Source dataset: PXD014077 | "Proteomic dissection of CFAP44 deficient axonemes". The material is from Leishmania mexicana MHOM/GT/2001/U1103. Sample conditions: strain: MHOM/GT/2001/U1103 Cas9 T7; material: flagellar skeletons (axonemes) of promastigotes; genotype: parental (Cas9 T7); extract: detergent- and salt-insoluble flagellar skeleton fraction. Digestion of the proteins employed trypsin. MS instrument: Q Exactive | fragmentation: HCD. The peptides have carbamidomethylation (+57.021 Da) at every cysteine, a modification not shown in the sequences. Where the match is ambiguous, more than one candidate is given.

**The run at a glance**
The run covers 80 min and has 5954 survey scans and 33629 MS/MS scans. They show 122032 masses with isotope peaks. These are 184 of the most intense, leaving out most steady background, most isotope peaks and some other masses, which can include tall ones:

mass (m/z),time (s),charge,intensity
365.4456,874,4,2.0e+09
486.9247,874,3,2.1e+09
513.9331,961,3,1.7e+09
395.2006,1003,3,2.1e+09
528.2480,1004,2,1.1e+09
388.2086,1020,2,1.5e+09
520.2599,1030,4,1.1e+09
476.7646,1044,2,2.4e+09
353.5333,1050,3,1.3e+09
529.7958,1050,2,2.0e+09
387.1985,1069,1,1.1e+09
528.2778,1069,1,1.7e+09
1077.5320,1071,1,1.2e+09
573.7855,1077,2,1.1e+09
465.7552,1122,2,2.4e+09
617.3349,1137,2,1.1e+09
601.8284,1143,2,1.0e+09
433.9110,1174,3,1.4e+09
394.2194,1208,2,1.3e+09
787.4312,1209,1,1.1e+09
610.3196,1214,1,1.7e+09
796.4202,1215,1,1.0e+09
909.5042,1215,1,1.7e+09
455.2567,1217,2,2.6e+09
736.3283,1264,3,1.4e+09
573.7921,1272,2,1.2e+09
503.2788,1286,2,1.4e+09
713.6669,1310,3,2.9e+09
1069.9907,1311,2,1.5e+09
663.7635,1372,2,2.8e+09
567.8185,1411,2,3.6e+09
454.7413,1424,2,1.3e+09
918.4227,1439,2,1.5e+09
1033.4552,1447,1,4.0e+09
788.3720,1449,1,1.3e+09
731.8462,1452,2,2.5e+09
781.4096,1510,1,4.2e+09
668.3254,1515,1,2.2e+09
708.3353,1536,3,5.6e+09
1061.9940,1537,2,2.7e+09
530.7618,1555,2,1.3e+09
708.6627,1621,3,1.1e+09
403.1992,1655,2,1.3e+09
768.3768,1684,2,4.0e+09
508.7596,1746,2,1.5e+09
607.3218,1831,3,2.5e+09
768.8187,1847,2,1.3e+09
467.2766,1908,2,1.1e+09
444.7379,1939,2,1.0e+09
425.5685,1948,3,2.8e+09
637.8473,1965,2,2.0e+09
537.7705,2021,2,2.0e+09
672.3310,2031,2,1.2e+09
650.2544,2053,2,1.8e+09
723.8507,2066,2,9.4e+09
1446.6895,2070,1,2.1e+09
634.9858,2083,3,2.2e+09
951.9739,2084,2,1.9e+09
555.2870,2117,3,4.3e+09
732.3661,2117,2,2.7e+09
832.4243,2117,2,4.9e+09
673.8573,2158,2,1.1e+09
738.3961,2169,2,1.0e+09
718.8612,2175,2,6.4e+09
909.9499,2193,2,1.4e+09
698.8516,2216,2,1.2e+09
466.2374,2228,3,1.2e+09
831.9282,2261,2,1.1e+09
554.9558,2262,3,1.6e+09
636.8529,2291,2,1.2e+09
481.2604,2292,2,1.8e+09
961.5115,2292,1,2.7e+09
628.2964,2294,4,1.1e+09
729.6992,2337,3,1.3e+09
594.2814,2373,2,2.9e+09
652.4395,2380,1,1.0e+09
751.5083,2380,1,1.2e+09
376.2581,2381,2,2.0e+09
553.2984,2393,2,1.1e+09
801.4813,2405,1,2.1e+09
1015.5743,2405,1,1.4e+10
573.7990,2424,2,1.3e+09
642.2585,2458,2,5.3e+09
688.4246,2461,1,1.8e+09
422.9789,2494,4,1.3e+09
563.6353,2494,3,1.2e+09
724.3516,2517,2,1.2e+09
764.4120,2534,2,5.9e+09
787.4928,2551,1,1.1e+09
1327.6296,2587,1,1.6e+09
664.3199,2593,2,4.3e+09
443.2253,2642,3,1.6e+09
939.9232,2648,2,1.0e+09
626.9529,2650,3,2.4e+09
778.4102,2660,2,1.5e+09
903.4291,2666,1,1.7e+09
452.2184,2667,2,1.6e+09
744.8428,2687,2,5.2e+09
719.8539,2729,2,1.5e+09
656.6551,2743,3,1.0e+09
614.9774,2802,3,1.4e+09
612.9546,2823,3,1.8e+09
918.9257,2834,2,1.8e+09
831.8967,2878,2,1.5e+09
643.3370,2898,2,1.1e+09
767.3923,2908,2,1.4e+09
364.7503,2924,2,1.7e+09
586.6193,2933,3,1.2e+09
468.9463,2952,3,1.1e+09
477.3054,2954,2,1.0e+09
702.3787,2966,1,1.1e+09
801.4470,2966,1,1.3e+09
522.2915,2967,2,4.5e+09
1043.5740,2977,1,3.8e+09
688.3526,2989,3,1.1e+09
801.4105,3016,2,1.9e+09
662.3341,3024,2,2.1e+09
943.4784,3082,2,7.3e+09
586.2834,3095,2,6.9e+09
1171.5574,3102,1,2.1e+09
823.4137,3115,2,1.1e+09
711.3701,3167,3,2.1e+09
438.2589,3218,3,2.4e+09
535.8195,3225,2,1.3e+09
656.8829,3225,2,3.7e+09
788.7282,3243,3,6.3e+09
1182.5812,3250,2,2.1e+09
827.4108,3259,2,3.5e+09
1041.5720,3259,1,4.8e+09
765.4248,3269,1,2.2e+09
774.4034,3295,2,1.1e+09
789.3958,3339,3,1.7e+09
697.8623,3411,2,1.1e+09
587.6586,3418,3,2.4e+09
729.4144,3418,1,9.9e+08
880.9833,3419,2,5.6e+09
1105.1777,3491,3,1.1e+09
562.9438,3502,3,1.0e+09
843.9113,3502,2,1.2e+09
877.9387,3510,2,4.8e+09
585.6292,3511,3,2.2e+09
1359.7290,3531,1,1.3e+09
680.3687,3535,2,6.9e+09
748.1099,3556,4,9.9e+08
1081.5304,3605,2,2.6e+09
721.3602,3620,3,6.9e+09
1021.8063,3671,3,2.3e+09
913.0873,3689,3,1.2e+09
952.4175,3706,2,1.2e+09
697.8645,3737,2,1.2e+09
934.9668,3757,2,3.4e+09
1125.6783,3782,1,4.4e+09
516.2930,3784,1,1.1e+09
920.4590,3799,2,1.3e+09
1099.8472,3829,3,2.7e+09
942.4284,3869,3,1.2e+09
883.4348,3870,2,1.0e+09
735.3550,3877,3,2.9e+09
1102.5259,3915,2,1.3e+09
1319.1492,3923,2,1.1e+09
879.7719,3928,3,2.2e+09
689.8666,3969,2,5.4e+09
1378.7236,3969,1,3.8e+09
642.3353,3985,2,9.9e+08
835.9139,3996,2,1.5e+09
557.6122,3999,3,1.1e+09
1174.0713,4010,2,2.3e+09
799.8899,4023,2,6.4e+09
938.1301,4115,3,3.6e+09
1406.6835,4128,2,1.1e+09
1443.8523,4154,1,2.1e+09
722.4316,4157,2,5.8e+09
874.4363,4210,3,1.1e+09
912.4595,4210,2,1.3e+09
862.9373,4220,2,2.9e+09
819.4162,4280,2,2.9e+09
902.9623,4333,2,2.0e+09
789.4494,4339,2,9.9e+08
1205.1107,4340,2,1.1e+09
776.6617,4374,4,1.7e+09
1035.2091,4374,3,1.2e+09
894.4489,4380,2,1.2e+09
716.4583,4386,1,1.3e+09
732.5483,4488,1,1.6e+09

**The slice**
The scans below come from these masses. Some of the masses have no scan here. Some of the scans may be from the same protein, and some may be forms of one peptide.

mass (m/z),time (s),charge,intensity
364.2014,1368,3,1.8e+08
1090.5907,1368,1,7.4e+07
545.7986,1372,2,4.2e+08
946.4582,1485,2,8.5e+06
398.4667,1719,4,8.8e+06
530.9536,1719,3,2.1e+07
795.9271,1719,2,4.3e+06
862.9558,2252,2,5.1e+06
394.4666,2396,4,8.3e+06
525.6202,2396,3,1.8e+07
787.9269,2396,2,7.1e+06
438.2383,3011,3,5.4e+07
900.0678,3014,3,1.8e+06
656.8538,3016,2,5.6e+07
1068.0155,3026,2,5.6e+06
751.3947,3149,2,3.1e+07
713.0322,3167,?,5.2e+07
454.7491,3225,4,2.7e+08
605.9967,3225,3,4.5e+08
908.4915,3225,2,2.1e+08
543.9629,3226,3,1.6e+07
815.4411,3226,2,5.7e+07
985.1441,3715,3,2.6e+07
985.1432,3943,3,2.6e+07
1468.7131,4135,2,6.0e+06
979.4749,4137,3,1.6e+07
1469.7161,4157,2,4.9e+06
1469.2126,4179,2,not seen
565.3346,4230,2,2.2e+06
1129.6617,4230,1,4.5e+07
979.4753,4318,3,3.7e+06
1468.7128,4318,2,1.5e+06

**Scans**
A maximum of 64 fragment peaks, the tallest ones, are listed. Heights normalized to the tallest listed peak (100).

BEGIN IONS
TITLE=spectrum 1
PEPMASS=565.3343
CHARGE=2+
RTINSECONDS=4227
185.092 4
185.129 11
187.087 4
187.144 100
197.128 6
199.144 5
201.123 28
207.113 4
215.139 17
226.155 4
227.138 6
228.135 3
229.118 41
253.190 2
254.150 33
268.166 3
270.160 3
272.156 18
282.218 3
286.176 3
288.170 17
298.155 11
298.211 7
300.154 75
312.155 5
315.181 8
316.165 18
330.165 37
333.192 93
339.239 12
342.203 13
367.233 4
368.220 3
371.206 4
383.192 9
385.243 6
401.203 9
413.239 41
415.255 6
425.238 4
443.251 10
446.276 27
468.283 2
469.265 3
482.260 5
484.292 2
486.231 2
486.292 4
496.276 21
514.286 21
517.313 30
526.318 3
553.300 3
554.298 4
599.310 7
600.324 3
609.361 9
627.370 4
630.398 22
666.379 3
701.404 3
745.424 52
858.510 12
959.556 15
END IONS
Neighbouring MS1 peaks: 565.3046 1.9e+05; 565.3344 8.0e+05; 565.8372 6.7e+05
Annotation:
y2 +WK: 333.192
y3 +L: 446.276
y4 +A: 517.313
y5 +I: 630.398
y6 +D: 745.424
y7 +I: 858.510
y8 +T: 959.556
b4: 385.243
y2-18: 315.181
y2-17: 316.165
b3-18: 254.150
b4-18: 367.233
b5-18: 482.260
b7-18: 666.379
int. IAL: 298.211
int. DIA: 300.154
int. TID-18: 312.155
int. TID: 330.165
int. IDI: 342.203
int. ALW: 371.206
int. IDIA: 413.239
int. ITID: 443.251
int. IALW: 484.292
Peptide: GITIDIALWK (0.99)
Protein: Elongation factor 1-alpha (LMXM_17_0080, E9ARD0)

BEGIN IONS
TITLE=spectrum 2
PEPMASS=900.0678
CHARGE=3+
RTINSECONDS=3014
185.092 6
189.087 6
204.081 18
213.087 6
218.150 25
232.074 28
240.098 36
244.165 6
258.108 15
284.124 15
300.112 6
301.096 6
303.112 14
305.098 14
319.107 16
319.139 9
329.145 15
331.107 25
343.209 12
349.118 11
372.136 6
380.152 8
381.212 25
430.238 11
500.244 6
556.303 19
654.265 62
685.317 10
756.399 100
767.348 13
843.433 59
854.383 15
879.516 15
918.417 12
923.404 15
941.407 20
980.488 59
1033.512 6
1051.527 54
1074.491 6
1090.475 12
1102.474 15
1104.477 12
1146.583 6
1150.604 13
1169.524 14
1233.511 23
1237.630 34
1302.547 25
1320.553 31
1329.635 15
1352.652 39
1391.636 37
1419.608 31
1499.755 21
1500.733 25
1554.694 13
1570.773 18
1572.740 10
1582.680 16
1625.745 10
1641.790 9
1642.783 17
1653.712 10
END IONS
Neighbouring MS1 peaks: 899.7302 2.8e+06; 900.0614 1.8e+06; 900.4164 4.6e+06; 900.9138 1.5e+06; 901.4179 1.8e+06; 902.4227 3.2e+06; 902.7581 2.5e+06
Annotation:
y3 +PAR: 343.209
y4 +S: 430.238
y8: 756.399
y9 +S: 843.433
y10 +H: 980.488
y11 +A: 1051.527
y12 +V: 1150.604
y13 +S: 1237.630
y14 +D: 1352.652
y16 +AF: 1570.773
y17 +A: 1641.790
b2 +ST: 189.087
b3 +C: 349.118
y11-18: 1033.512
b3-18: 331.107
int. CAS-18: 301.096
int. CAA: 303.112
int. CAS: 319.107
int. GNF: 319.139
y17 iso1: 1642.783
Peptide: STCASAGNFCAAFDSVAHSPASASPAR picked at isotope +1 (0.98)
Protein: Uncharacterized protein (LMXM_33_0920, E9B4R3)

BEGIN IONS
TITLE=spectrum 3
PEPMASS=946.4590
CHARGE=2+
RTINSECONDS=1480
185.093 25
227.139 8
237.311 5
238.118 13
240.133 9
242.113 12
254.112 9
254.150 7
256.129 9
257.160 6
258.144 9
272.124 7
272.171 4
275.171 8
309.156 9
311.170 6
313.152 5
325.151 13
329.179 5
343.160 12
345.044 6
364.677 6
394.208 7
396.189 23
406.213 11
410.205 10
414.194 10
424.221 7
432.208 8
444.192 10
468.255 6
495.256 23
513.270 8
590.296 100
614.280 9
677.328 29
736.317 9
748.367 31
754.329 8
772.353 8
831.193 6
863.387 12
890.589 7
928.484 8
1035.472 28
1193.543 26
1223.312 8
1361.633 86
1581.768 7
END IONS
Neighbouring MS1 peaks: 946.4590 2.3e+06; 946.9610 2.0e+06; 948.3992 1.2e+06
Annotation:
y2 +QK: 275.171
y3 +M: 406.213
y5 +PS: 590.296
y6 +S: 677.328
y7 +A: 748.367
y8 +D: 863.387
y10 +TA: 1035.472
y12 +SA: 1193.543
y14 +PA: 1361.633
y2-18: 257.160
y2-17: 258.144
b3-18: 254.150
b6-18: 513.270
int. SP: 185.093
int. SAP-18: 238.118
int. APA: 240.133
int. SPS-18: 254.112
int. SAP: 256.129
int. SPS: 272.124
int. ASPS: 343.160
int. PSMQ: 444.192
Peptide: VATTSAPASATADASPSMQK (0.90)
Protein: Uncharacterized protein (LMXM_33_0920, E9B4R3)

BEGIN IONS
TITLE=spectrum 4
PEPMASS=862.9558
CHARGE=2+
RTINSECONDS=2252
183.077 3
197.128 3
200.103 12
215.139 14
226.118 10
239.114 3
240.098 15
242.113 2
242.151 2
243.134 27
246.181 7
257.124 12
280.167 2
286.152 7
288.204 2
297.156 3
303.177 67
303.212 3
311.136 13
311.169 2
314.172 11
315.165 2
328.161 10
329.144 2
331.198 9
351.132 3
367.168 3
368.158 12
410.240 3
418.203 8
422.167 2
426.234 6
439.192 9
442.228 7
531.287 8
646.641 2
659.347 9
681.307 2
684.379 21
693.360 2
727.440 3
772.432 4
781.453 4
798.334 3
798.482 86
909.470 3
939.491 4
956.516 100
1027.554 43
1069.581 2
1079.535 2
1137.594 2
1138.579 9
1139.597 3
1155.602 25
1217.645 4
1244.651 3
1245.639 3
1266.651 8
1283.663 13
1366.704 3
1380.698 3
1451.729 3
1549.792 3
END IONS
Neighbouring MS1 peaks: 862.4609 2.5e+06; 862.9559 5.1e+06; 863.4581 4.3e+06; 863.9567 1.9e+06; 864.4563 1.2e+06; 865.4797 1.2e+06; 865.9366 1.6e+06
Annotation:
y2 +QR: 303.177
y3 +D: 418.203
y4 +I: 531.287
y5 +Q: 659.347
y6 +L: 772.432
y8 +PS: 956.516
y9 +A: 1027.554
y10 +Q: 1155.602
y11 +Q: 1283.663
b2 +LE: 243.134
b3 +A: 314.172
b4 +Q: 442.228
y2-17: 286.152
y8-17: 939.491
y10-18: 1137.594
y10-17: 1138.579
y11-17: 1266.651
a2: 215.139
int. AQ: 200.103
int. LQ: 242.151
int. QQ: 257.124
int. QAP: 297.156
int. EAQ-18: 311.136
int. AQQ: 328.161
int. EAQ: 329.144
int. PSLQ: 426.234
Peptide: LEAQQQAPSLQIDQR (0.90)
Protein: Uncharacterized protein (LMXM_33_0920, E9B4R3)

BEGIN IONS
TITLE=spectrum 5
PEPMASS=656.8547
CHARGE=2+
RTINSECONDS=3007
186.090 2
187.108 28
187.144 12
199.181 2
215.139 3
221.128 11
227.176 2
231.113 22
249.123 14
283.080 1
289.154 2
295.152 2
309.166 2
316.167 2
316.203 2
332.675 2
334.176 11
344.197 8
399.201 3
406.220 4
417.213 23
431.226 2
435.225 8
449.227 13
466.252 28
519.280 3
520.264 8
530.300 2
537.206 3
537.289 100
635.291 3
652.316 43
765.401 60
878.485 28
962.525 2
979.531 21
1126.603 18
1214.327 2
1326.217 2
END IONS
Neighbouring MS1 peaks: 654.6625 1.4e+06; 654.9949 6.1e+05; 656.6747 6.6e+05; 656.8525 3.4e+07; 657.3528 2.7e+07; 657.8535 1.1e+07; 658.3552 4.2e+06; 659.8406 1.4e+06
Annotation:
y4: 466.252
y5 +A: 537.289
y6 +D: 652.316
y7 +I: 765.401
y8 +I: 878.485
y9 +T: 979.531
y10 +F: 1126.603
b2 +SV: 187.108
b3 +F: 334.176
b4 +T: 435.225
y2-17: 295.152
y4-17: 449.227
y5-17: 520.264
y6-17: 635.291
b3-18: 316.167
b4-18: 417.213
b5-18: 530.300
int. TI-28: 187.144
int. II-28: 199.181
int. TI: 215.139
int. FT-28: 221.128
int. II: 227.176
int. FT-18: 231.113
int. FT: 249.123
Peptide: SVFTIIDAPGHR (0.99)
Protein: Elongation factor 1-alpha (LMXM_17_0080, E9ARD0)

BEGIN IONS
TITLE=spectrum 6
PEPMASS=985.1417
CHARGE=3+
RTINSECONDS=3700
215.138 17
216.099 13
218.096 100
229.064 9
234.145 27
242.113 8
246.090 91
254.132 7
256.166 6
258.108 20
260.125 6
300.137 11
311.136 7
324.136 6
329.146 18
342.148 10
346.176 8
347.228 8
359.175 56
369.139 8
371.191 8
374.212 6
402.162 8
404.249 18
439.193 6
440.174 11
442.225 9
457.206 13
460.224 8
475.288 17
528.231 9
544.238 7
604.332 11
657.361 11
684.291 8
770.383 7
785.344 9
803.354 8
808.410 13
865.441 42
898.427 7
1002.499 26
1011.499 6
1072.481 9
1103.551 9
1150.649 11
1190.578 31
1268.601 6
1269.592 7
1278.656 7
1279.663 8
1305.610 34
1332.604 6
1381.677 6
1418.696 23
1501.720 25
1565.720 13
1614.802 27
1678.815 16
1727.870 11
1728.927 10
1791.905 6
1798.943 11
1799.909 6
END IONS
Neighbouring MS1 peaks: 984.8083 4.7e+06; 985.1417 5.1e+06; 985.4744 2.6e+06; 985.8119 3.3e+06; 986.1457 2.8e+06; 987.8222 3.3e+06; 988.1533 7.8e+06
Annotation:
y2 +SK: 234.145
y3 +I: 347.228
y4 +G: 404.249
y5 +A: 475.288
y6 +E: 604.332
y8 +GF: 808.410
y9 +G: 865.441
y10 +H: 1002.499
y11 +T: 1103.551
y12 +S: 1190.578
y13 +D: 1305.610
y14 +I: 1418.696
y15 +M[+15.9949]: 1565.720
y16 +L: 1678.815
y17 +I: 1791.905
b2 +NM: 246.090
b3 +I: 359.175
b4 +T: 460.224
y15-64: 1501.720
y16-64: 1614.802
y18-64: 1798.943
b2-17: 229.064
b3-17: 342.148
b11-18: 1072.481
a2: 218.096
int. IT: 215.138
int. SQ: 216.099
int. TGT-18: 242.113
int. AAI: 256.166
int. ADA: 258.108
int. TGT: 260.125
int. ADAA: 329.146
int. DAAI: 371.191
int. ILM[+15.9949]: 374.212
int. SQAD: 402.162
Peptide: NMITGTSQADAAILM[+15.9949]IDSTHGGFEAGISK picked at isotope +1 (0.98)
Protein: Elongation factor 1-alpha (LMXM_17_0080, E9ARD0)

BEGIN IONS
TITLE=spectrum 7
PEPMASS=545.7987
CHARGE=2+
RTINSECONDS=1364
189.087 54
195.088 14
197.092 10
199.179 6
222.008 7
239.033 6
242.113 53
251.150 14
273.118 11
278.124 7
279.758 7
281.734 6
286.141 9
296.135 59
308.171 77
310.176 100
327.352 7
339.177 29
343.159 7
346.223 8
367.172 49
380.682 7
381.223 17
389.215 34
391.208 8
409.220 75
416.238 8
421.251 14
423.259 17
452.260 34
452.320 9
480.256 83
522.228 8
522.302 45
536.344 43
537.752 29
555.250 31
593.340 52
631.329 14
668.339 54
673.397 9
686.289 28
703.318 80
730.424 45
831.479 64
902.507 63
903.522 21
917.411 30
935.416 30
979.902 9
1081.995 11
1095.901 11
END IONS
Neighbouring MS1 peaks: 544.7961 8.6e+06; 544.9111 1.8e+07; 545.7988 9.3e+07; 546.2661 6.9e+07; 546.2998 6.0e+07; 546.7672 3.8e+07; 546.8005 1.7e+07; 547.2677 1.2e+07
Annotation:
y2 +YK: 310.176
y3 +I: 423.259
y4 +L: 536.344
y5 +H: 673.397
y6 +G: 730.424
y7 +T: 831.479
y7^2: 416.238
y8 +A: 902.507
b2 +ST: 189.087
b6: 555.250
b7 +L: 668.339
b3-18: 242.113
b4-18: 343.159
int. TGH-18: 278.124
int. TGH: 296.135
int. GHL: 308.171
int. ATGH: 367.172
int. TGHL: 409.220
int. GHLI: 421.251
Peptide: STATGHLIYK (0.99)
Protein: Elongation factor 1-alpha (LMXM_17_0080, E9ARD0)
Probable second peptide in the scan: RSTGWDVDR/2 at m/z 546.27, with y3 389.215, b6 703.318, b8 917.411, y8 935.416

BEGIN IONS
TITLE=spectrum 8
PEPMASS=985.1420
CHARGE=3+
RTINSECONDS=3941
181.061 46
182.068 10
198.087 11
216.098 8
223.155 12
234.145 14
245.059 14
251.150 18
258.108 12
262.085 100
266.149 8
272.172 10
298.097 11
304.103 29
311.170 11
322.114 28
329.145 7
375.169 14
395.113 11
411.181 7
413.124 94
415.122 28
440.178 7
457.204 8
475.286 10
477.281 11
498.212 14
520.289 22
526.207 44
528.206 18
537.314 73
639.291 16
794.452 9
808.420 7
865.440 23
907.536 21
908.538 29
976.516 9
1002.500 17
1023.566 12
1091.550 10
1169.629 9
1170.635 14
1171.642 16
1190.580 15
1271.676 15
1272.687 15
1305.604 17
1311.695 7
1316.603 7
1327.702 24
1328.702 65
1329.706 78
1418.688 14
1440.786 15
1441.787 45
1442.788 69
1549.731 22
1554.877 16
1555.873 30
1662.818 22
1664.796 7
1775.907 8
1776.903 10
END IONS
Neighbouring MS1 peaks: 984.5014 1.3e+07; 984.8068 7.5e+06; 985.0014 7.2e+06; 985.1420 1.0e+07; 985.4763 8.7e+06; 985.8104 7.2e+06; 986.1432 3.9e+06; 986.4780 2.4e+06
Annotation:
y2 +SK: 234.145
y5 +AGI: 475.286
y8 +GFE: 808.420
y9 +G: 865.440
y10 +H: 1002.500
y12 +ST: 1190.580
y13 +D: 1305.604
y14 +I: 1418.688
y15 +M: 1549.731
y16 +L: 1662.818
y17 +I: 1775.907
b2 +NM[+15.9949]: 262.085
b3 +I: 375.169
b2-64: 198.087
b2-17: 245.059
b3-64: 311.170
int. ADA: 258.108
int. ADAA: 329.145
y17 iso1: 1776.903
Peptide: NM[+15.9949]ITGTSQADAAILMIDSTHGGFEAGISK picked at isotope +1 (0.90)
Protein: Elongation factor 1-alpha (LMXM_17_0080, E9ARD0)

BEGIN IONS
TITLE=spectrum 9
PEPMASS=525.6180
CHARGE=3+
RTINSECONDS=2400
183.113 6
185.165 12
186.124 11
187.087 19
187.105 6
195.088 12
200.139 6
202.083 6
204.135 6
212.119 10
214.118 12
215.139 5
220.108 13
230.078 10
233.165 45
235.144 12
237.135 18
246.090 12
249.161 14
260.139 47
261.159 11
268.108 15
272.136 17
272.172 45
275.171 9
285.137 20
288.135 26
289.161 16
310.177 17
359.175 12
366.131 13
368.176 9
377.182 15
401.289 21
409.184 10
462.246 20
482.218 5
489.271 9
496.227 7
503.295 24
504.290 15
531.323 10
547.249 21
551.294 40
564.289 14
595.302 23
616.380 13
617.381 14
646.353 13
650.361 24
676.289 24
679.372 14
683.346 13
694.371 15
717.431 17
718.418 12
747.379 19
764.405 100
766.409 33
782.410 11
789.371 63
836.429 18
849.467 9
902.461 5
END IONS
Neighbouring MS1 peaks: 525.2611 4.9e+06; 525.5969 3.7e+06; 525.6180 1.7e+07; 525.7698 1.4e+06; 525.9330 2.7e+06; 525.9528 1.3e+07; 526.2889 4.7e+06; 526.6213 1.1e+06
Annotation:
y2 +GK: 204.135
y3 +A: 275.171
y5 +VD: 489.271
y7 +GH: 683.346
y8 +V: 782.410
b2 +VH: 237.135
b3 +M: 368.176
b4 +N: 482.218
b5 +L: 595.302
b6 +V: 694.371
y2-18: 186.124
y2-17: 187.105
y4-17^2: 187.087
y8-18: 764.405
int. MNL: 359.175
int. GHVD: 409.184
Peptide: VHMNLVVVGHVDAGK (0.90)
Protein: Elongation factor 1-alpha (LMXM_17_0080, E9ARD0)

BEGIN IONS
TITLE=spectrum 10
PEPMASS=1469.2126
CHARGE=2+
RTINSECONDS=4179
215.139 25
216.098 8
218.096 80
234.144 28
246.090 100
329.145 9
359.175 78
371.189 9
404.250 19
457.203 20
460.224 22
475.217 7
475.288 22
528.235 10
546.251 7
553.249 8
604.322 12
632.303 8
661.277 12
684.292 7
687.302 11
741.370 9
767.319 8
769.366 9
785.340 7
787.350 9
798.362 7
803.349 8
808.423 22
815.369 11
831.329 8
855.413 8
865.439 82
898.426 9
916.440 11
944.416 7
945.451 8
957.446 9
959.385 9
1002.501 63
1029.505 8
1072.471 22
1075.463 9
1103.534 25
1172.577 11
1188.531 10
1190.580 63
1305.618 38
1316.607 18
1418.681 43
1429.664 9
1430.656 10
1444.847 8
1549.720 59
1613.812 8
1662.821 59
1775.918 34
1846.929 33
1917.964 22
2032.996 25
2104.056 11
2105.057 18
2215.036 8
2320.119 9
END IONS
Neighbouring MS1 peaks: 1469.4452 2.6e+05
Annotation:
y2 +SK: 234.144
y4 +GI: 404.250
y5 +A: 475.288
y6 +E: 604.322
y8 +GF: 808.423
y9 +G: 865.439
y10 +H: 1002.501
y11 +T: 1103.534
y12 +S: 1190.580
y13 +D: 1305.618
y14 +I: 1418.681
y15 +M: 1549.720
y16 +L: 1662.821
y17 +I: 1775.918
y18 +A: 1846.929
y19 +A: 1917.964
y20 +D: 2032.996
y21 +A: 2104.056
b2 +NM: 246.090
b3 +I: 359.175
b4 +T: 460.224
y12-18: 1172.577
y22-17: 2215.036
b7-18: 687.302
b8-18: 815.369
b11-18: 1072.471
b16-18: 1613.812
a2: 218.096
int. IT: 215.139
int. SQ: 216.098
int. ADAA: 329.145
y21 iso1: 2105.057
Peptide: NMITGTSQADAAILMIDSTHGGFEAGISK picked at isotope +1 (0.99)
Protein: Elongation factor 1-alpha (LMXM_17_0080, E9ARD0)

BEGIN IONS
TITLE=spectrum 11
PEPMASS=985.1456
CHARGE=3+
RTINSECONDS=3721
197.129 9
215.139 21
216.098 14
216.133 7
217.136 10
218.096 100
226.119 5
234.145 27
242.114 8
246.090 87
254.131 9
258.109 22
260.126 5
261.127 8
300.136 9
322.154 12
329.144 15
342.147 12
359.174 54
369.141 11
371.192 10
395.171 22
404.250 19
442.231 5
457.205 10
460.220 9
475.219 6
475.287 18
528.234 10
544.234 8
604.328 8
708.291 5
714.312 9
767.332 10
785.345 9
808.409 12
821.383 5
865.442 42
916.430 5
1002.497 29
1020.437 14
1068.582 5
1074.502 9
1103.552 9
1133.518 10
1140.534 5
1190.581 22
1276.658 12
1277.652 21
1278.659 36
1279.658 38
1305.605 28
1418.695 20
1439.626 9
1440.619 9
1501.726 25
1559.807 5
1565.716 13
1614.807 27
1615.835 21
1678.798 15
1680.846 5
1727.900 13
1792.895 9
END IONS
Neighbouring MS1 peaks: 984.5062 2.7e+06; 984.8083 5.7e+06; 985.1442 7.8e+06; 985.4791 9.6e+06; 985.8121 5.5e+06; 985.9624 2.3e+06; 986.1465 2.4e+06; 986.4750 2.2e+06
Annotation:
y2 +SK: 234.145
y4 +GI: 404.250
y5 +A: 475.287
y6 +E: 604.328
y8 +GF: 808.409
y9 +G: 865.442
y10 +H: 1002.497
y11 +T: 1103.552
y12 +S: 1190.581
y13 +D: 1305.605
y14 +I: 1418.695
y15 +M[+15.9949]: 1565.716
y16 +L: 1678.798
b2 +NM: 246.090
b3 +I: 359.174
b4 +T: 460.220
y2-18: 216.133
y15-64: 1501.726
y16-64: 1614.807
y17-64: 1727.900
b3-17: 342.147
a2: 218.096
int. IT-18: 197.129
int. IT: 215.139
int. SQ: 216.098
int. TGT-18: 242.114
int. ADA: 258.109
int. TGT: 260.126
int. LM[+15.9949]: 261.127
int. ADAA: 329.144
int. DAAI: 371.192
Peptide: NMITGTSQADAAILM[+15.9949]IDSTHGGFEAGISK picked at isotope +1 (0.98)
Protein: Elongation factor 1-alpha (LMXM_17_0080, E9ARD0)

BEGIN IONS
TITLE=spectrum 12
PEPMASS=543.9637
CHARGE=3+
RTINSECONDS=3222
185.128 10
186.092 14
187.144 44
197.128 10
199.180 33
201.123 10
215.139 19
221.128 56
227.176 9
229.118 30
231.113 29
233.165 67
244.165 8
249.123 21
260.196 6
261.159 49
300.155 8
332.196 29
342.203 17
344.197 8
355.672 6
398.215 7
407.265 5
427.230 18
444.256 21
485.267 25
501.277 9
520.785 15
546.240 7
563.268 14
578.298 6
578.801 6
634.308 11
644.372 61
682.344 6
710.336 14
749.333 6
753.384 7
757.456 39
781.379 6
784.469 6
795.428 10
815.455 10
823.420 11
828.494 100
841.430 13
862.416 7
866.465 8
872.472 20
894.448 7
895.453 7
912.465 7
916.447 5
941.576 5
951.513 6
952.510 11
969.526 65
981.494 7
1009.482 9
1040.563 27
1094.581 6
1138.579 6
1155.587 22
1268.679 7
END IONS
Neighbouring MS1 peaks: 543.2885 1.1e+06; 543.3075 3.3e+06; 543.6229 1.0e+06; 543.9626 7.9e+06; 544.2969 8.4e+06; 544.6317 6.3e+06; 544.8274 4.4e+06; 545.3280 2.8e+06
Annotation:
y2 +IK: 260.196
y3 +F: 407.265
y6 +HRD: 815.455
y7 +G: 872.472
y8 +P: 969.526
y8^2: 485.267
y9 +A: 1040.563
y9^2: 520.785
y10 +D: 1155.587
y10^2: 578.298
y11 +I: 1268.679
b2 +FT: 249.123
y8-18: 951.513
b2-18: 231.113
b3-18: 344.197
a2: 221.128
int. IDA: 300.155
int. IID: 342.203
int. PGHRD: 563.268
int. PGHRDF: 710.336
y10^2 iso1: 578.801
Peptide: FTIIDAPGHRDFIK (0.99)
Protein: Elongation factor 1-alpha (LMXM_17_0080, E9ARD0)

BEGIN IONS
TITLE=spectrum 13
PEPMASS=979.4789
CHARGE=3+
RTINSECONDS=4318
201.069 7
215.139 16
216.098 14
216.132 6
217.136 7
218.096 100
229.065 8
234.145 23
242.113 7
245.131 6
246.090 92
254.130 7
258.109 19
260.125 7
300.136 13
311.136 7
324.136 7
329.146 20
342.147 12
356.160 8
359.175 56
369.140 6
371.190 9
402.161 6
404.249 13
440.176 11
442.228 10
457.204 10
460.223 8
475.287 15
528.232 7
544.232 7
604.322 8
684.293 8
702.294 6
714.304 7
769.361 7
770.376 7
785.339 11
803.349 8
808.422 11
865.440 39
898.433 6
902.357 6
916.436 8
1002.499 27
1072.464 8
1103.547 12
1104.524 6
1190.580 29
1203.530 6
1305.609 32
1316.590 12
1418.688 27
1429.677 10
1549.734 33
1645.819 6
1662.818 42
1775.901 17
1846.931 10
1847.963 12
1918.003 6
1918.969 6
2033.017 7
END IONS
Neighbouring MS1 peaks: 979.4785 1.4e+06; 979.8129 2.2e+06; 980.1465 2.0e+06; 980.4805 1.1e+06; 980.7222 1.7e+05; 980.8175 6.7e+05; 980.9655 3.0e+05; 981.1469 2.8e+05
Annotation:
y2 +SK: 234.145
y4 +GI: 404.249
y5 +A: 475.287
y6 +E: 604.322
y8 +GF: 808.422
y9 +G: 865.440
y10 +H: 1002.499
y11 +T: 1103.547
y12 +S: 1190.580
y13 +D: 1305.609
y14 +I: 1418.688
y15 +M: 1549.734
y16 +L: 1662.818
y17 +I: 1775.901
y18 +A: 1846.931
y20 +DA: 2033.017
b2 +NM: 246.090
b3 +I: 359.175
b4 +T: 460.223
y2-18: 216.132
b2-17: 229.065
b3-17: 342.147
b11-18: 1072.464
a2: 218.096
int. IT: 215.139
int. SQ: 216.098
int. MI-28: 217.136
int. TGT-18: 242.113
int. MI: 245.131
int. ADA: 258.109
int. TGT: 260.125
int. ADAA: 329.146
int. DAAI: 371.190
int. SQAD: 402.161
Peptide: NMITGTSQADAAILMIDSTHGGFEAGISK (0.99)
Protein: Elongation factor 1-alpha (LMXM_17_0080, E9ARD0)

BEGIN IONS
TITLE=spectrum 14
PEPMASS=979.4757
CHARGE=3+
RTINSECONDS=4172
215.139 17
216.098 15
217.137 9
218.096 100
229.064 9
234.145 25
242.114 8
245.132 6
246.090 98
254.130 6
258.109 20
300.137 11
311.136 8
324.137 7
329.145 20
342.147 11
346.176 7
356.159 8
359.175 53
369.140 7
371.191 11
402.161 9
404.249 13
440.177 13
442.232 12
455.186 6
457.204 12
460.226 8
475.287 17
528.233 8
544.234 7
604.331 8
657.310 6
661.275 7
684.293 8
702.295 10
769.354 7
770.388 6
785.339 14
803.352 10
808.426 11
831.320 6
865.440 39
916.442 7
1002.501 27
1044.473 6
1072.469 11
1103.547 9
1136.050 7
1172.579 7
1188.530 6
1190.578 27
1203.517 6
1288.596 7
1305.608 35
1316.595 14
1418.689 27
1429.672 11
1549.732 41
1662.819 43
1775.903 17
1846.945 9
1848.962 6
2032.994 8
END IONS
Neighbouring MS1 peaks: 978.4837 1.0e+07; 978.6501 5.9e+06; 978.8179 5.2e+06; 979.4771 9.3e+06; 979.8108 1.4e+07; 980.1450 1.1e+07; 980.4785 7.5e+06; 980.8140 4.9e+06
The same precursor as scan 13, but 2 min earlier. The peaks in common include that scan's y12, y13, y14, y15, y16, y17, y18 and y20.
Annotation:
y2 +SK: 234.145
y4 +GI: 404.249
y5 +A: 475.287
y6 +E: 604.331
y8 +GF: 808.426
y9 +G: 865.440
y10 +H: 1002.501
y11 +T: 1103.547
y12 +S: 1190.578
y13 +D: 1305.608
y14 +I: 1418.689
y15 +M: 1549.732
y16 +L: 1662.819
y17 +I: 1775.903
y18 +A: 1846.945
y20 +DA: 2032.994
b2 +NM: 246.090
b3 +I: 359.175
b4 +T: 460.226
y12-18: 1172.579
b2-17: 229.064
b3-17: 342.147
b11-18: 1072.469
a2: 218.096
int. IT: 215.139
int. SQ: 216.098
int. MI-28: 217.137
int. MI: 245.132
int. ADA: 258.109
int. ADAA: 329.145
int. DAAI: 371.191
int. SQAD: 402.161
Peptide: NMITGTSQADAAILMIDSTHGGFEAGISK (0.99)
Protein: Elongation factor 1-alpha (LMXM_17_0080, E9ARD0)

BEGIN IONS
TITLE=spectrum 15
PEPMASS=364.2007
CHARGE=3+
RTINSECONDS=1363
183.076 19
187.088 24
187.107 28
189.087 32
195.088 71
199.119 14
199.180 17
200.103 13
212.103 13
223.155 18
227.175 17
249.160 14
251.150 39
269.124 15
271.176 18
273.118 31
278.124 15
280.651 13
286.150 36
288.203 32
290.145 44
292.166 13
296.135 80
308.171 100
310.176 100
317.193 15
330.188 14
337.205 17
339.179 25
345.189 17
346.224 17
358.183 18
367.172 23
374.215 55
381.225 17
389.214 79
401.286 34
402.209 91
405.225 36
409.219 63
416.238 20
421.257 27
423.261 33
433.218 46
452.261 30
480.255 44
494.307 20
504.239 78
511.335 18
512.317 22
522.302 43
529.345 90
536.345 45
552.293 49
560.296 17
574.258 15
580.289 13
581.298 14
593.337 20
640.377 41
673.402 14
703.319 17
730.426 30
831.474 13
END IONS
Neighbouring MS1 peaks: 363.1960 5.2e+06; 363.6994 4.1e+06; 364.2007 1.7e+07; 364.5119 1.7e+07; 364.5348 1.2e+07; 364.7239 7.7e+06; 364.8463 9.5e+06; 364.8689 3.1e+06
Same neutral mass as scan 7, at another charge and at about the same time. The peaks in common include scan 7's b2, y2, y3, y4, y5, y6, y7 and y7^2.
Annotation:
y2 +YK: 310.176
y3 +I: 423.261
y4 +L: 536.345
y5 +H: 673.402
y5^2: 337.205
y6 +G: 730.426
y7 +T: 831.474
y7^2: 416.238
b2 +ST: 189.087
y2-18: 292.166
b6-18^2: 269.124
Peptide: STATGHLIYK (0.99)
Protein: Elongation factor 1-alpha (LMXM_17_0080, E9ARD0)
Probable second peptide in the scan: RSTGWDVDR/3 at m/z 364.51, with y2 290.145, b3 345.189, y3 389.214, b4 402.209, y4 504.239, b6 703.319

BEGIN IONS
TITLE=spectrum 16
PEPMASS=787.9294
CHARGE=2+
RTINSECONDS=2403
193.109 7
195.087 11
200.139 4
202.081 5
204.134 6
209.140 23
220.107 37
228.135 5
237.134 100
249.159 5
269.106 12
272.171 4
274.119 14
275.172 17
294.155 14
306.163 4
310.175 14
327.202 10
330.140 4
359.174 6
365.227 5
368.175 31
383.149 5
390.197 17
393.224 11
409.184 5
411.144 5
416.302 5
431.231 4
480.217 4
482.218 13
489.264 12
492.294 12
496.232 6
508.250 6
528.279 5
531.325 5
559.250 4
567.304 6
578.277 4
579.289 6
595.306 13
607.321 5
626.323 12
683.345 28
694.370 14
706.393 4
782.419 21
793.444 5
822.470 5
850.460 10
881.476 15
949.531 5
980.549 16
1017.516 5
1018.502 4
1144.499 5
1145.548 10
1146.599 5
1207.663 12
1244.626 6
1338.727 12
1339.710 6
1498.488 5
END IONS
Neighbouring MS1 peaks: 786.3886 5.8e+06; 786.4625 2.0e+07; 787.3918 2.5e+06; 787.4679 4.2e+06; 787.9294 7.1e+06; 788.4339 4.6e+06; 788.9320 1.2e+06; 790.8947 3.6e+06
Same neutral mass as scan 9, in a different charge state and at about the same time. Recurring here: scan 9's b4, b5, b6, y2, y3, y5, y7 and y8.
Annotation:
y2 +GK: 204.134
y3 +A: 275.172
y4 +D: 390.197
y5 +V: 489.264
y6 +H: 626.323
y7 +G: 683.345
y8 +V: 782.419
y9 +V: 881.476
y10 +V: 980.549
y12 +NL: 1207.663
y13 +M: 1338.727
b2 +VH: 237.134
b3 +M: 368.175
b4 +N: 482.218
b5 +L: 595.306
b6 +V: 694.370
b7 +V: 793.444
b9 +VG: 949.531
b5-17: 578.277
a2: 209.140
a5: 567.304
int. GH: 195.087
int. NL-28: 200.139
int. NL: 228.135
int. HM: 269.106
int. VGH: 294.155
int. NLV: 327.202
int. MNL: 359.174
int. HMN: 383.149
int. VVGH: 393.224
int. GHVD: 409.184
int. HMNL: 496.232
Peptide: VHMNLVVVGHVDAGK (0.99)
Protein: Elongation factor 1-alpha (LMXM_17_0080, E9ARD0)

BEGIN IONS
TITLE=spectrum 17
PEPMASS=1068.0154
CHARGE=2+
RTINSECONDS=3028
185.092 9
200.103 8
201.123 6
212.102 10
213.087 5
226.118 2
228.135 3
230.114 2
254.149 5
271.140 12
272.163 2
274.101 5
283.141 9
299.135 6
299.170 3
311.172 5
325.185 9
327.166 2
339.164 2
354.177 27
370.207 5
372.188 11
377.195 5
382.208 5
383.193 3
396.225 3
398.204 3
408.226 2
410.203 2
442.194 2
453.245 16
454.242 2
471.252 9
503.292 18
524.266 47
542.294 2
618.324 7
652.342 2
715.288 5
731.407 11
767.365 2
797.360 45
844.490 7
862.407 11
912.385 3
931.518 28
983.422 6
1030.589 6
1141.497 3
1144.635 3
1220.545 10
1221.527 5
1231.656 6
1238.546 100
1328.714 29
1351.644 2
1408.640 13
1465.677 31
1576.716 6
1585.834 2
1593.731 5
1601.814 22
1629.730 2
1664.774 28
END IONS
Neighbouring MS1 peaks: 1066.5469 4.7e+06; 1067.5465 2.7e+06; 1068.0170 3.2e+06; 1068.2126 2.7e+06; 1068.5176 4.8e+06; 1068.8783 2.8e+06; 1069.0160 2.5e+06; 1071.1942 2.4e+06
Annotation:
y3 +MAR: 377.195
y4 +F: 524.266
y7 +SAD: 797.360
y8 +D: 912.385
y9 +A: 983.422
y11 +SA: 1141.497
y12 +P: 1238.546
y13 +I: 1351.644
y14 +G: 1408.640
y15 +G: 1465.677
y16 +Q: 1593.731
y17 +A: 1664.774
b3 +AAQ: 271.140
b4 +T: 372.188
b5 +V: 471.252
b6 +A: 542.294
y12-18: 1220.545
y12-17: 1221.527
y16-17: 1576.716
b4-18: 354.177
b5-18: 453.245
b7-18: 652.342
b9-17: 767.365
int. PS: 185.092
int. AQ: 200.103
int. TV: 201.123
int. QT-18: 212.102
int. GGI: 228.135
int. QT: 230.114
int. ADS: 274.101
int. VAQ: 299.170
int. GGIP: 325.185
int. PSAA: 327.166
int. PSAAD: 442.194
Peptide: AAQTVAQGGIPSAADSADFMAR (0.99)
Protein: Uncharacterized protein (LMXM_34_1080, E9B5Y7)

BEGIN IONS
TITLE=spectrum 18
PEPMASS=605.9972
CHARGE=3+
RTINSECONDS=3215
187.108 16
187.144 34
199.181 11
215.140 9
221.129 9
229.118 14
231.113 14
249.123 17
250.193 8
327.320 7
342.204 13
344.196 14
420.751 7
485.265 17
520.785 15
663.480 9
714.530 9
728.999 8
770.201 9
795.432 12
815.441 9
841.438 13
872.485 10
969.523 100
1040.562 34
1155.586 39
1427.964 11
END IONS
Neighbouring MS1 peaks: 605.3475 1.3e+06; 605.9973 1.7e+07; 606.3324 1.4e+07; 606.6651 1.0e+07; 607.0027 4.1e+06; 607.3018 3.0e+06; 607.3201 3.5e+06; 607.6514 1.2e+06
Compared with scan 12, the neutral mass is about 186.10 Da heavier. The two peak together, so the shorter may have broken off the longer in the ion source. Recurring here: scan 12's y6, y8, y8^2, y9, y9^2 and y10.
Annotation:
y6: 815.441
y8 +PG: 969.523
y8^2: 485.265
y9 +A: 1040.562
y9^2: 520.785
y10 +D: 1155.586
b2 +SV: 187.108
int. TI-28: 187.144
int. TI: 215.140
int. FT-28: 221.129
int. ID: 229.118
int. FT-18: 231.113
int. FT: 249.123
int. IID: 342.204
Peptide: SVFTIIDAPGHRDFIK (0.90)
Protein: Elongation factor 1-alpha (LMXM_17_0080, E9ARD0)

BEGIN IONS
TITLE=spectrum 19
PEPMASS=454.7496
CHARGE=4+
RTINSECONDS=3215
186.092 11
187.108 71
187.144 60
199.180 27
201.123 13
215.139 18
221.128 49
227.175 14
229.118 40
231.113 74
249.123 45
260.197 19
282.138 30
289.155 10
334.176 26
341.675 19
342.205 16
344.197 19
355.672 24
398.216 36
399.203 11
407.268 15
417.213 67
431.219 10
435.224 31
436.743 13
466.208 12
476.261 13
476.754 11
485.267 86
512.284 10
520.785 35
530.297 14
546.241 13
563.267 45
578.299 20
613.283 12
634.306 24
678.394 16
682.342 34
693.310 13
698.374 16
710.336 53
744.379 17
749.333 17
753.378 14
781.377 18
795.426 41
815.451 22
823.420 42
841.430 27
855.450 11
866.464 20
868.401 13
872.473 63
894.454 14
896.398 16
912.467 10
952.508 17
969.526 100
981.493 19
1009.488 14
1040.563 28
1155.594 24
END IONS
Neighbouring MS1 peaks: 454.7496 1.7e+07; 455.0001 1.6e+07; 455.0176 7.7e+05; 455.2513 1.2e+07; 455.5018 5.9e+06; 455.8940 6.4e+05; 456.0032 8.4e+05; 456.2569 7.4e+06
Same neutral mass as scan 18, in a different charge state and at about the same time. Recurring here: scan 18's b2, y6, y8, y8^2, y9, y9^2 and y10.
Annotation:
y2 +IK: 260.197
y3 +F: 407.268
y5 +RD: 678.394
y6 +H: 815.451
y7 +G: 872.473
y7^2: 436.743
y8 +P: 969.526
y8^2: 485.267
y9 +A: 1040.563
y9^2: 520.785
y10 +D: 1155.594
y10^2: 578.299
b2 +SV: 187.108
b3 +F: 334.176
b4 +T: 435.224
y7-17: 855.450
y8-17: 952.508
y8-18^2: 476.261
y8-17^2: 476.754
b4-18: 417.213
b5-18: 530.297
int. TI-28: 187.144
int. II-28: 199.180
int. ID-28: 201.123
int. TI: 215.139
int. FT-28: 221.128
int. II: 227.175
int. ID: 229.118
int. FT-18: 231.113
int. FT: 249.123
int. IID: 342.205
int. PGHRD: 563.267
int. PGHRDF: 710.336
Peptide: SVFTIIDAPGHRDFIK (0.99)
Protein: Elongation factor 1-alpha (LMXM_17_0080, E9ARD0)

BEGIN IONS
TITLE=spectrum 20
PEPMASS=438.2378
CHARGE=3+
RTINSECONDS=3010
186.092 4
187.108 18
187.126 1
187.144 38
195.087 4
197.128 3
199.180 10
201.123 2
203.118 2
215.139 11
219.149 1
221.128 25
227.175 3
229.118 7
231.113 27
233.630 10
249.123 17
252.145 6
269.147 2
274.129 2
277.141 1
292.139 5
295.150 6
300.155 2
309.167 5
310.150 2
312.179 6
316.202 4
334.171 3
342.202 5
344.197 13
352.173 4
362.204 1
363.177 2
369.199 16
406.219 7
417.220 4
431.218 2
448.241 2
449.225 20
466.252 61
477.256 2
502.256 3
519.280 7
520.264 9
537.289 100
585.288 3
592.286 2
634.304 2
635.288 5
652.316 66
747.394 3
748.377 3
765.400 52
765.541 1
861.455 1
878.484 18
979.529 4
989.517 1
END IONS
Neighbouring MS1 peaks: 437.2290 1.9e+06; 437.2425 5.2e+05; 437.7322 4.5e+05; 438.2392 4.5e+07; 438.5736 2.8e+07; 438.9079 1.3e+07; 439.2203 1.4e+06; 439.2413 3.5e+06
The same neutral mass as scan 5, at another charge and at about the same time. Shared peaks include that scan's b2, y4, y5, y6, y7, y8 and y9.
Annotation:
y2 +HR: 312.179
y3 +G: 369.199
y4 +P: 466.252
y4^2: 233.630
y5 +A: 537.289
y5^2: 269.147
y6 +D: 652.316
y7 +I: 765.400
y8 +I: 878.484
y9 +T: 979.529
b2 +SV: 187.108
y2-17: 295.150
y3-17: 352.173
y4-18: 448.241
y4-17: 449.225
y5-17: 520.264
y6-18: 634.304
y6-17: 635.288
y7-18: 747.394
y7-17: 748.377
y8-17: 861.455
int. TI-28: 187.144
int. GH: 195.087
int. TI-18: 197.128
int. II-28: 199.180
int. ID-28: 201.123
int. TI: 215.139
int. FT-28: 221.128
int. II: 227.175
int. ID: 229.118
int. FT-18: 231.113
int. FT: 249.123
int. PGH: 292.139
int. IDA: 300.155
int. IID: 342.202
int. FTI-18: 344.197
int. FTI: 362.204
int. APGH: 363.177
Peptide: SVFTIIDAPGHR (0.99)
Protein: Elongation factor 1-alpha (LMXM_17_0080, E9ARD0)

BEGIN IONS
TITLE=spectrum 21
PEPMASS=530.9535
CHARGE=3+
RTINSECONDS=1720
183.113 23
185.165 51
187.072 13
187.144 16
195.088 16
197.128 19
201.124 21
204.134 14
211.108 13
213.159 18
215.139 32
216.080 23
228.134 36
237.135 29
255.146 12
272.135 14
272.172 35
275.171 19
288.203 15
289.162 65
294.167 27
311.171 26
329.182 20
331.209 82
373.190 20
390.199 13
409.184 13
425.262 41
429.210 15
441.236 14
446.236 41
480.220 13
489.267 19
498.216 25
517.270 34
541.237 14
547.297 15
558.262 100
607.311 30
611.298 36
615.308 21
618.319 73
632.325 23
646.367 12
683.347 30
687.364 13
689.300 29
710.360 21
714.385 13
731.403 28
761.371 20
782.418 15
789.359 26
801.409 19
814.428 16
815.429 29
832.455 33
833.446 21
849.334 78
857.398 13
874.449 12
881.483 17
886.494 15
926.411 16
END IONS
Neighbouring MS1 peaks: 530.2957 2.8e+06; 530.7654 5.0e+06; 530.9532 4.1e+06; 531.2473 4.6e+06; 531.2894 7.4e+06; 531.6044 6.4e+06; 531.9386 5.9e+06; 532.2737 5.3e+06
Compared with scan 16, the neutral mass is about 15.99 Da heavier. Recurring here: scan 16's b2, y2, y3, y4, y5, y7, y8 and y9. Shifted by that mass: that scan's b4 to 498.216, b5 to 611.298, b6 to 710.360.
Annotation:
y2 +GK: 204.134
y3 +A: 275.171
y4 +D: 390.199
y5 +V: 489.267
y7 +GH: 683.347
y8 +V: 782.418
y9 +V: 881.483
b2 +VH: 237.135
b4 +M[+15.9949]N: 498.216
b5 +L: 611.298
b6 +V: 710.360
b5-64: 547.297
b6-64: 646.367
b8-17^2: 446.236
Peptide: VHM[+15.9949]NLVVVGHVDAGK (0.99)
Protein: Elongation factor 1-alpha (LMXM_17_0080, E9ARD0)

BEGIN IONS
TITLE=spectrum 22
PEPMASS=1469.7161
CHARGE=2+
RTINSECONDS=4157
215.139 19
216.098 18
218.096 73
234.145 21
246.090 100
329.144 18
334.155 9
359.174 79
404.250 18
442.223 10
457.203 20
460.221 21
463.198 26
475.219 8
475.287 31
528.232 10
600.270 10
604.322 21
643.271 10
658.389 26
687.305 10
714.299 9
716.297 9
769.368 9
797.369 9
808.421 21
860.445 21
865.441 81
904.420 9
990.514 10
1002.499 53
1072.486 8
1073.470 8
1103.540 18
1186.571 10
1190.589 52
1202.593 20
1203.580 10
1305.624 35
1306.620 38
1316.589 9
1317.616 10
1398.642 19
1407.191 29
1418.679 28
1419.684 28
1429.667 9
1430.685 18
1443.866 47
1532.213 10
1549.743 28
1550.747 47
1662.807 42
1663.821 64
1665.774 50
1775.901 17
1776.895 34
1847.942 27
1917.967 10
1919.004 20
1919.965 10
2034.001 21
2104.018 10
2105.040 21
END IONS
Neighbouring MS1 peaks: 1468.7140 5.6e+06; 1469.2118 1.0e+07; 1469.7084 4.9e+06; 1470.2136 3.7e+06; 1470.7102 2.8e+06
Annotation:
y2 +SK: 234.145
y4 +GI: 404.250
y5 +A: 475.287
y6 +E: 604.322
y8 +GF: 808.421
y9 +G: 865.441
y10 +H: 1002.499
y11 +T: 1103.540
y12 +S: 1190.589
y13 +D: 1305.624
y14 +I: 1418.679
y15 +M: 1549.743
y16 +L: 1662.807
y17 +I: 1775.901
y19 +AA: 1917.967
y21 +AD: 2104.018
b2 +NM: 246.090
b3 +I: 359.174
b4 +T: 460.221
b9: 904.420
b6-18: 600.270
b7-18: 687.305
b11-18: 1072.486
b11-17: 1073.470
a2: 218.096
int. IT: 215.139
int. SQ: 216.098
int. ADAA: 329.144
y13 iso1: 1306.620
y14 iso1: 1419.684
y15 iso1: 1550.747
y16 iso1: 1663.821
y17 iso1: 1776.895
Peptide: NMITGTSQADAAILMIDSTHGGFEAGISK picked at isotope +2 (0.99)
Protein: Elongation factor 1-alpha (LMXM_17_0080, E9ARD0)

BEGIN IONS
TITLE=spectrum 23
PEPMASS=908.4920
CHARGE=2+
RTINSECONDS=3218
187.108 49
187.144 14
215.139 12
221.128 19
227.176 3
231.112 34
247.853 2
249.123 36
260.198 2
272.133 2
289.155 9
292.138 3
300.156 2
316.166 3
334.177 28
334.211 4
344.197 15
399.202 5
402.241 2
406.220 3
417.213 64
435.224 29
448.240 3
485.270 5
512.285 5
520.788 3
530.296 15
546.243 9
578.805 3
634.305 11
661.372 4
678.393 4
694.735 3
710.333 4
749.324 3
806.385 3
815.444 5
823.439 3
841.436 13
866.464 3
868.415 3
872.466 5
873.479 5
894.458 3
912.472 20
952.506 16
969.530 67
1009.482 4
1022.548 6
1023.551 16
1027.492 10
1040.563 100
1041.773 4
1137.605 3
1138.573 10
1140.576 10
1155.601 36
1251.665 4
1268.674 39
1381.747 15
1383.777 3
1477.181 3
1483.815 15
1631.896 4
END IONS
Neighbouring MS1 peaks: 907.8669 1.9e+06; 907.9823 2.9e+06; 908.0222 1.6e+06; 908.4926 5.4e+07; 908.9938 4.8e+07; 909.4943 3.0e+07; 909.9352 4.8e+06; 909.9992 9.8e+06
The same neutral mass as scan 19, in a different charge state and at about the same time. The peaks in common include that scan's y5, y6, y7, y8, y8^2, y9, y9^2 and y10.
Annotation:
y2 +IK: 260.198
y5 +RDF: 678.393
y6 +H: 815.444
y7 +G: 872.466
y8 +P: 969.530
y8^2: 485.270
y9 +A: 1040.563
y9^2: 520.788
y10 +D: 1155.601
y11 +I: 1268.674
y12 +I: 1381.747
b2 +SV: 187.108
b3 +F: 334.177
b4 +T: 435.224
b11: 1138.573
y5-17: 661.372
y8-17: 952.506
y9-18: 1022.548
y9-17: 1023.551
y11-17: 1251.665
b3-18: 316.166
b4-18: 417.213
b5-18: 530.296
int. TI-28: 187.144
int. TI: 215.139
int. FT-28: 221.128
int. II: 227.176
int. FT-18: 231.112
int. FT: 249.123
int. IDA: 300.156
int. PGHR: 448.240
int. PGHRDF: 710.333
Peptide: SVFTIIDAPGHRDFIK (0.99)
Protein: Elongation factor 1-alpha (LMXM_17_0080, E9ARD0)

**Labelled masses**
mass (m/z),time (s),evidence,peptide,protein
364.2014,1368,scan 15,STATGHLIYK,Elongation factor 1-alpha (E9ARD0)
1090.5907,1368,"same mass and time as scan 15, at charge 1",STATGHLIYK,Elongation factor 1-alpha (E9ARD0)
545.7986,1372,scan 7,STATGHLIYK,Elongation factor 1-alpha (E9ARD0)
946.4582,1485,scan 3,VATTSAPASATADASPSMQK,Uncharacterized protein (E9B4R3)
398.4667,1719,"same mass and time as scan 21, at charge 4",VHM[+15.9949]NLVVVGHVDAGK,Elongation factor 1-alpha (E9ARD0)
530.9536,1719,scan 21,VHM[+15.9949]NLVVVGHVDAGK,Elongation factor 1-alpha (E9ARD0)
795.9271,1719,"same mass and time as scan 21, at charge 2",VHM[+15.9949]NLVVVGHVDAGK,Elongation factor 1-alpha (E9ARD0)
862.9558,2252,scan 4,LEAQQQAPSLQIDQR,Uncharacterized protein (E9B4R3)
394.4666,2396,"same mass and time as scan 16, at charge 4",VHMNLVVVGHVDAGK,Elongation factor 1-alpha (E9ARD0)
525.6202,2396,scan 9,VHMNLVVVGHVDAGK,Elongation factor 1-alpha (E9ARD0)
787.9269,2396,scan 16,VHMNLVVVGHVDAGK,Elongation factor 1-alpha (E9ARD0)
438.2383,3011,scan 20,SVFTIIDAPGHR,Elongation factor 1-alpha (E9ARD0)
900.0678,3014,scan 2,STCASAGNFCAAFDSVAHSPASASPAR picked at isotope +1,Uncharacterized protein (E9B4R3)
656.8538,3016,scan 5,SVFTIIDAPGHR,Elongation factor 1-alpha (E9ARD0)
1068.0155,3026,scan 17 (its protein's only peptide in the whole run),AAQTVAQGGIPSAADSADFMAR,Uncharacterized protein (E9B5Y7) (rests on one peptide)
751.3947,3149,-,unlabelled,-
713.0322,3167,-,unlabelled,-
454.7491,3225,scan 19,SVFTIIDAPGHRDFIK,Elongation factor 1-alpha (E9ARD0)
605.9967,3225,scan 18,SVFTIIDAPGHRDFIK,Elongation factor 1-alpha (E9ARD0)
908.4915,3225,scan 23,SVFTIIDAPGHRDFIK,Elongation factor 1-alpha (E9ARD0)
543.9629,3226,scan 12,FTIIDAPGHRDFIK,Elongation factor 1-alpha (E9ARD0)
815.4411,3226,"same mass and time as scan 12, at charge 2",FTIIDAPGHRDFIK,Elongation factor 1-alpha (E9ARD0)
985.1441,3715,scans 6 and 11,NMITGTSQADAAILM[+15.9949]IDSTHGGFEAGISK picked at isotope +1,Elongation factor 1-alpha (E9ARD0)
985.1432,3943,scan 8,NM[+15.9949]ITGTSQADAAILMIDSTHGGFEAGISK picked at isotope +1,Elongation factor 1-alpha (E9ARD0)
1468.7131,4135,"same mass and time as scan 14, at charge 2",NMITGTSQADAAILMIDSTHGGFEAGISK,Elongation factor 1-alpha (E9ARD0)
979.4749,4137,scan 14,NMITGTSQADAAILMIDSTHGGFEAGISK,Elongation factor 1-alpha (E9ARD0)
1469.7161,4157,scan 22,NMITGTSQADAAILMIDSTHGGFEAGISK picked at isotope +2,Elongation factor 1-alpha (E9ARD0)
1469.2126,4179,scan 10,NMITGTSQADAAILMIDSTHGGFEAGISK picked at isotope +1,Elongation factor 1-alpha (E9ARD0)
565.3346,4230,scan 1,GITIDIALWK,Elongation factor 1-alpha (E9ARD0)
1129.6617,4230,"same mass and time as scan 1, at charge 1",GITIDIALWK,Elongation factor 1-alpha (E9ARD0)
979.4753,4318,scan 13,NMITGTSQADAAILMIDSTHGGFEAGISK,Elongation factor 1-alpha (E9ARD0)
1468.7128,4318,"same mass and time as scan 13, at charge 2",NMITGTSQADAAILMIDSTHGGFEAGISK,Elongation factor 1-alpha (E9ARD0)

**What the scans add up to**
- Scans 1, 5, 6, 7, 8, 9, 10, 11, 12, 13, 14, 15, 16, 18, 19, 20, 21, 22 and 23: 7 peptides of Elongation factor 1-alpha (LMXM_17_0080, E9ARD0). These scans cover residues 6-30, 70-79 and 85-129 of its 449 residues.
- Scans 2, 3 and 4: 3 peptides of Uncharacterized protein (LMXM_33_0920, E9B4R3). These scans cover residues 113-127, 242-261 and 591-617 of its 685 residues.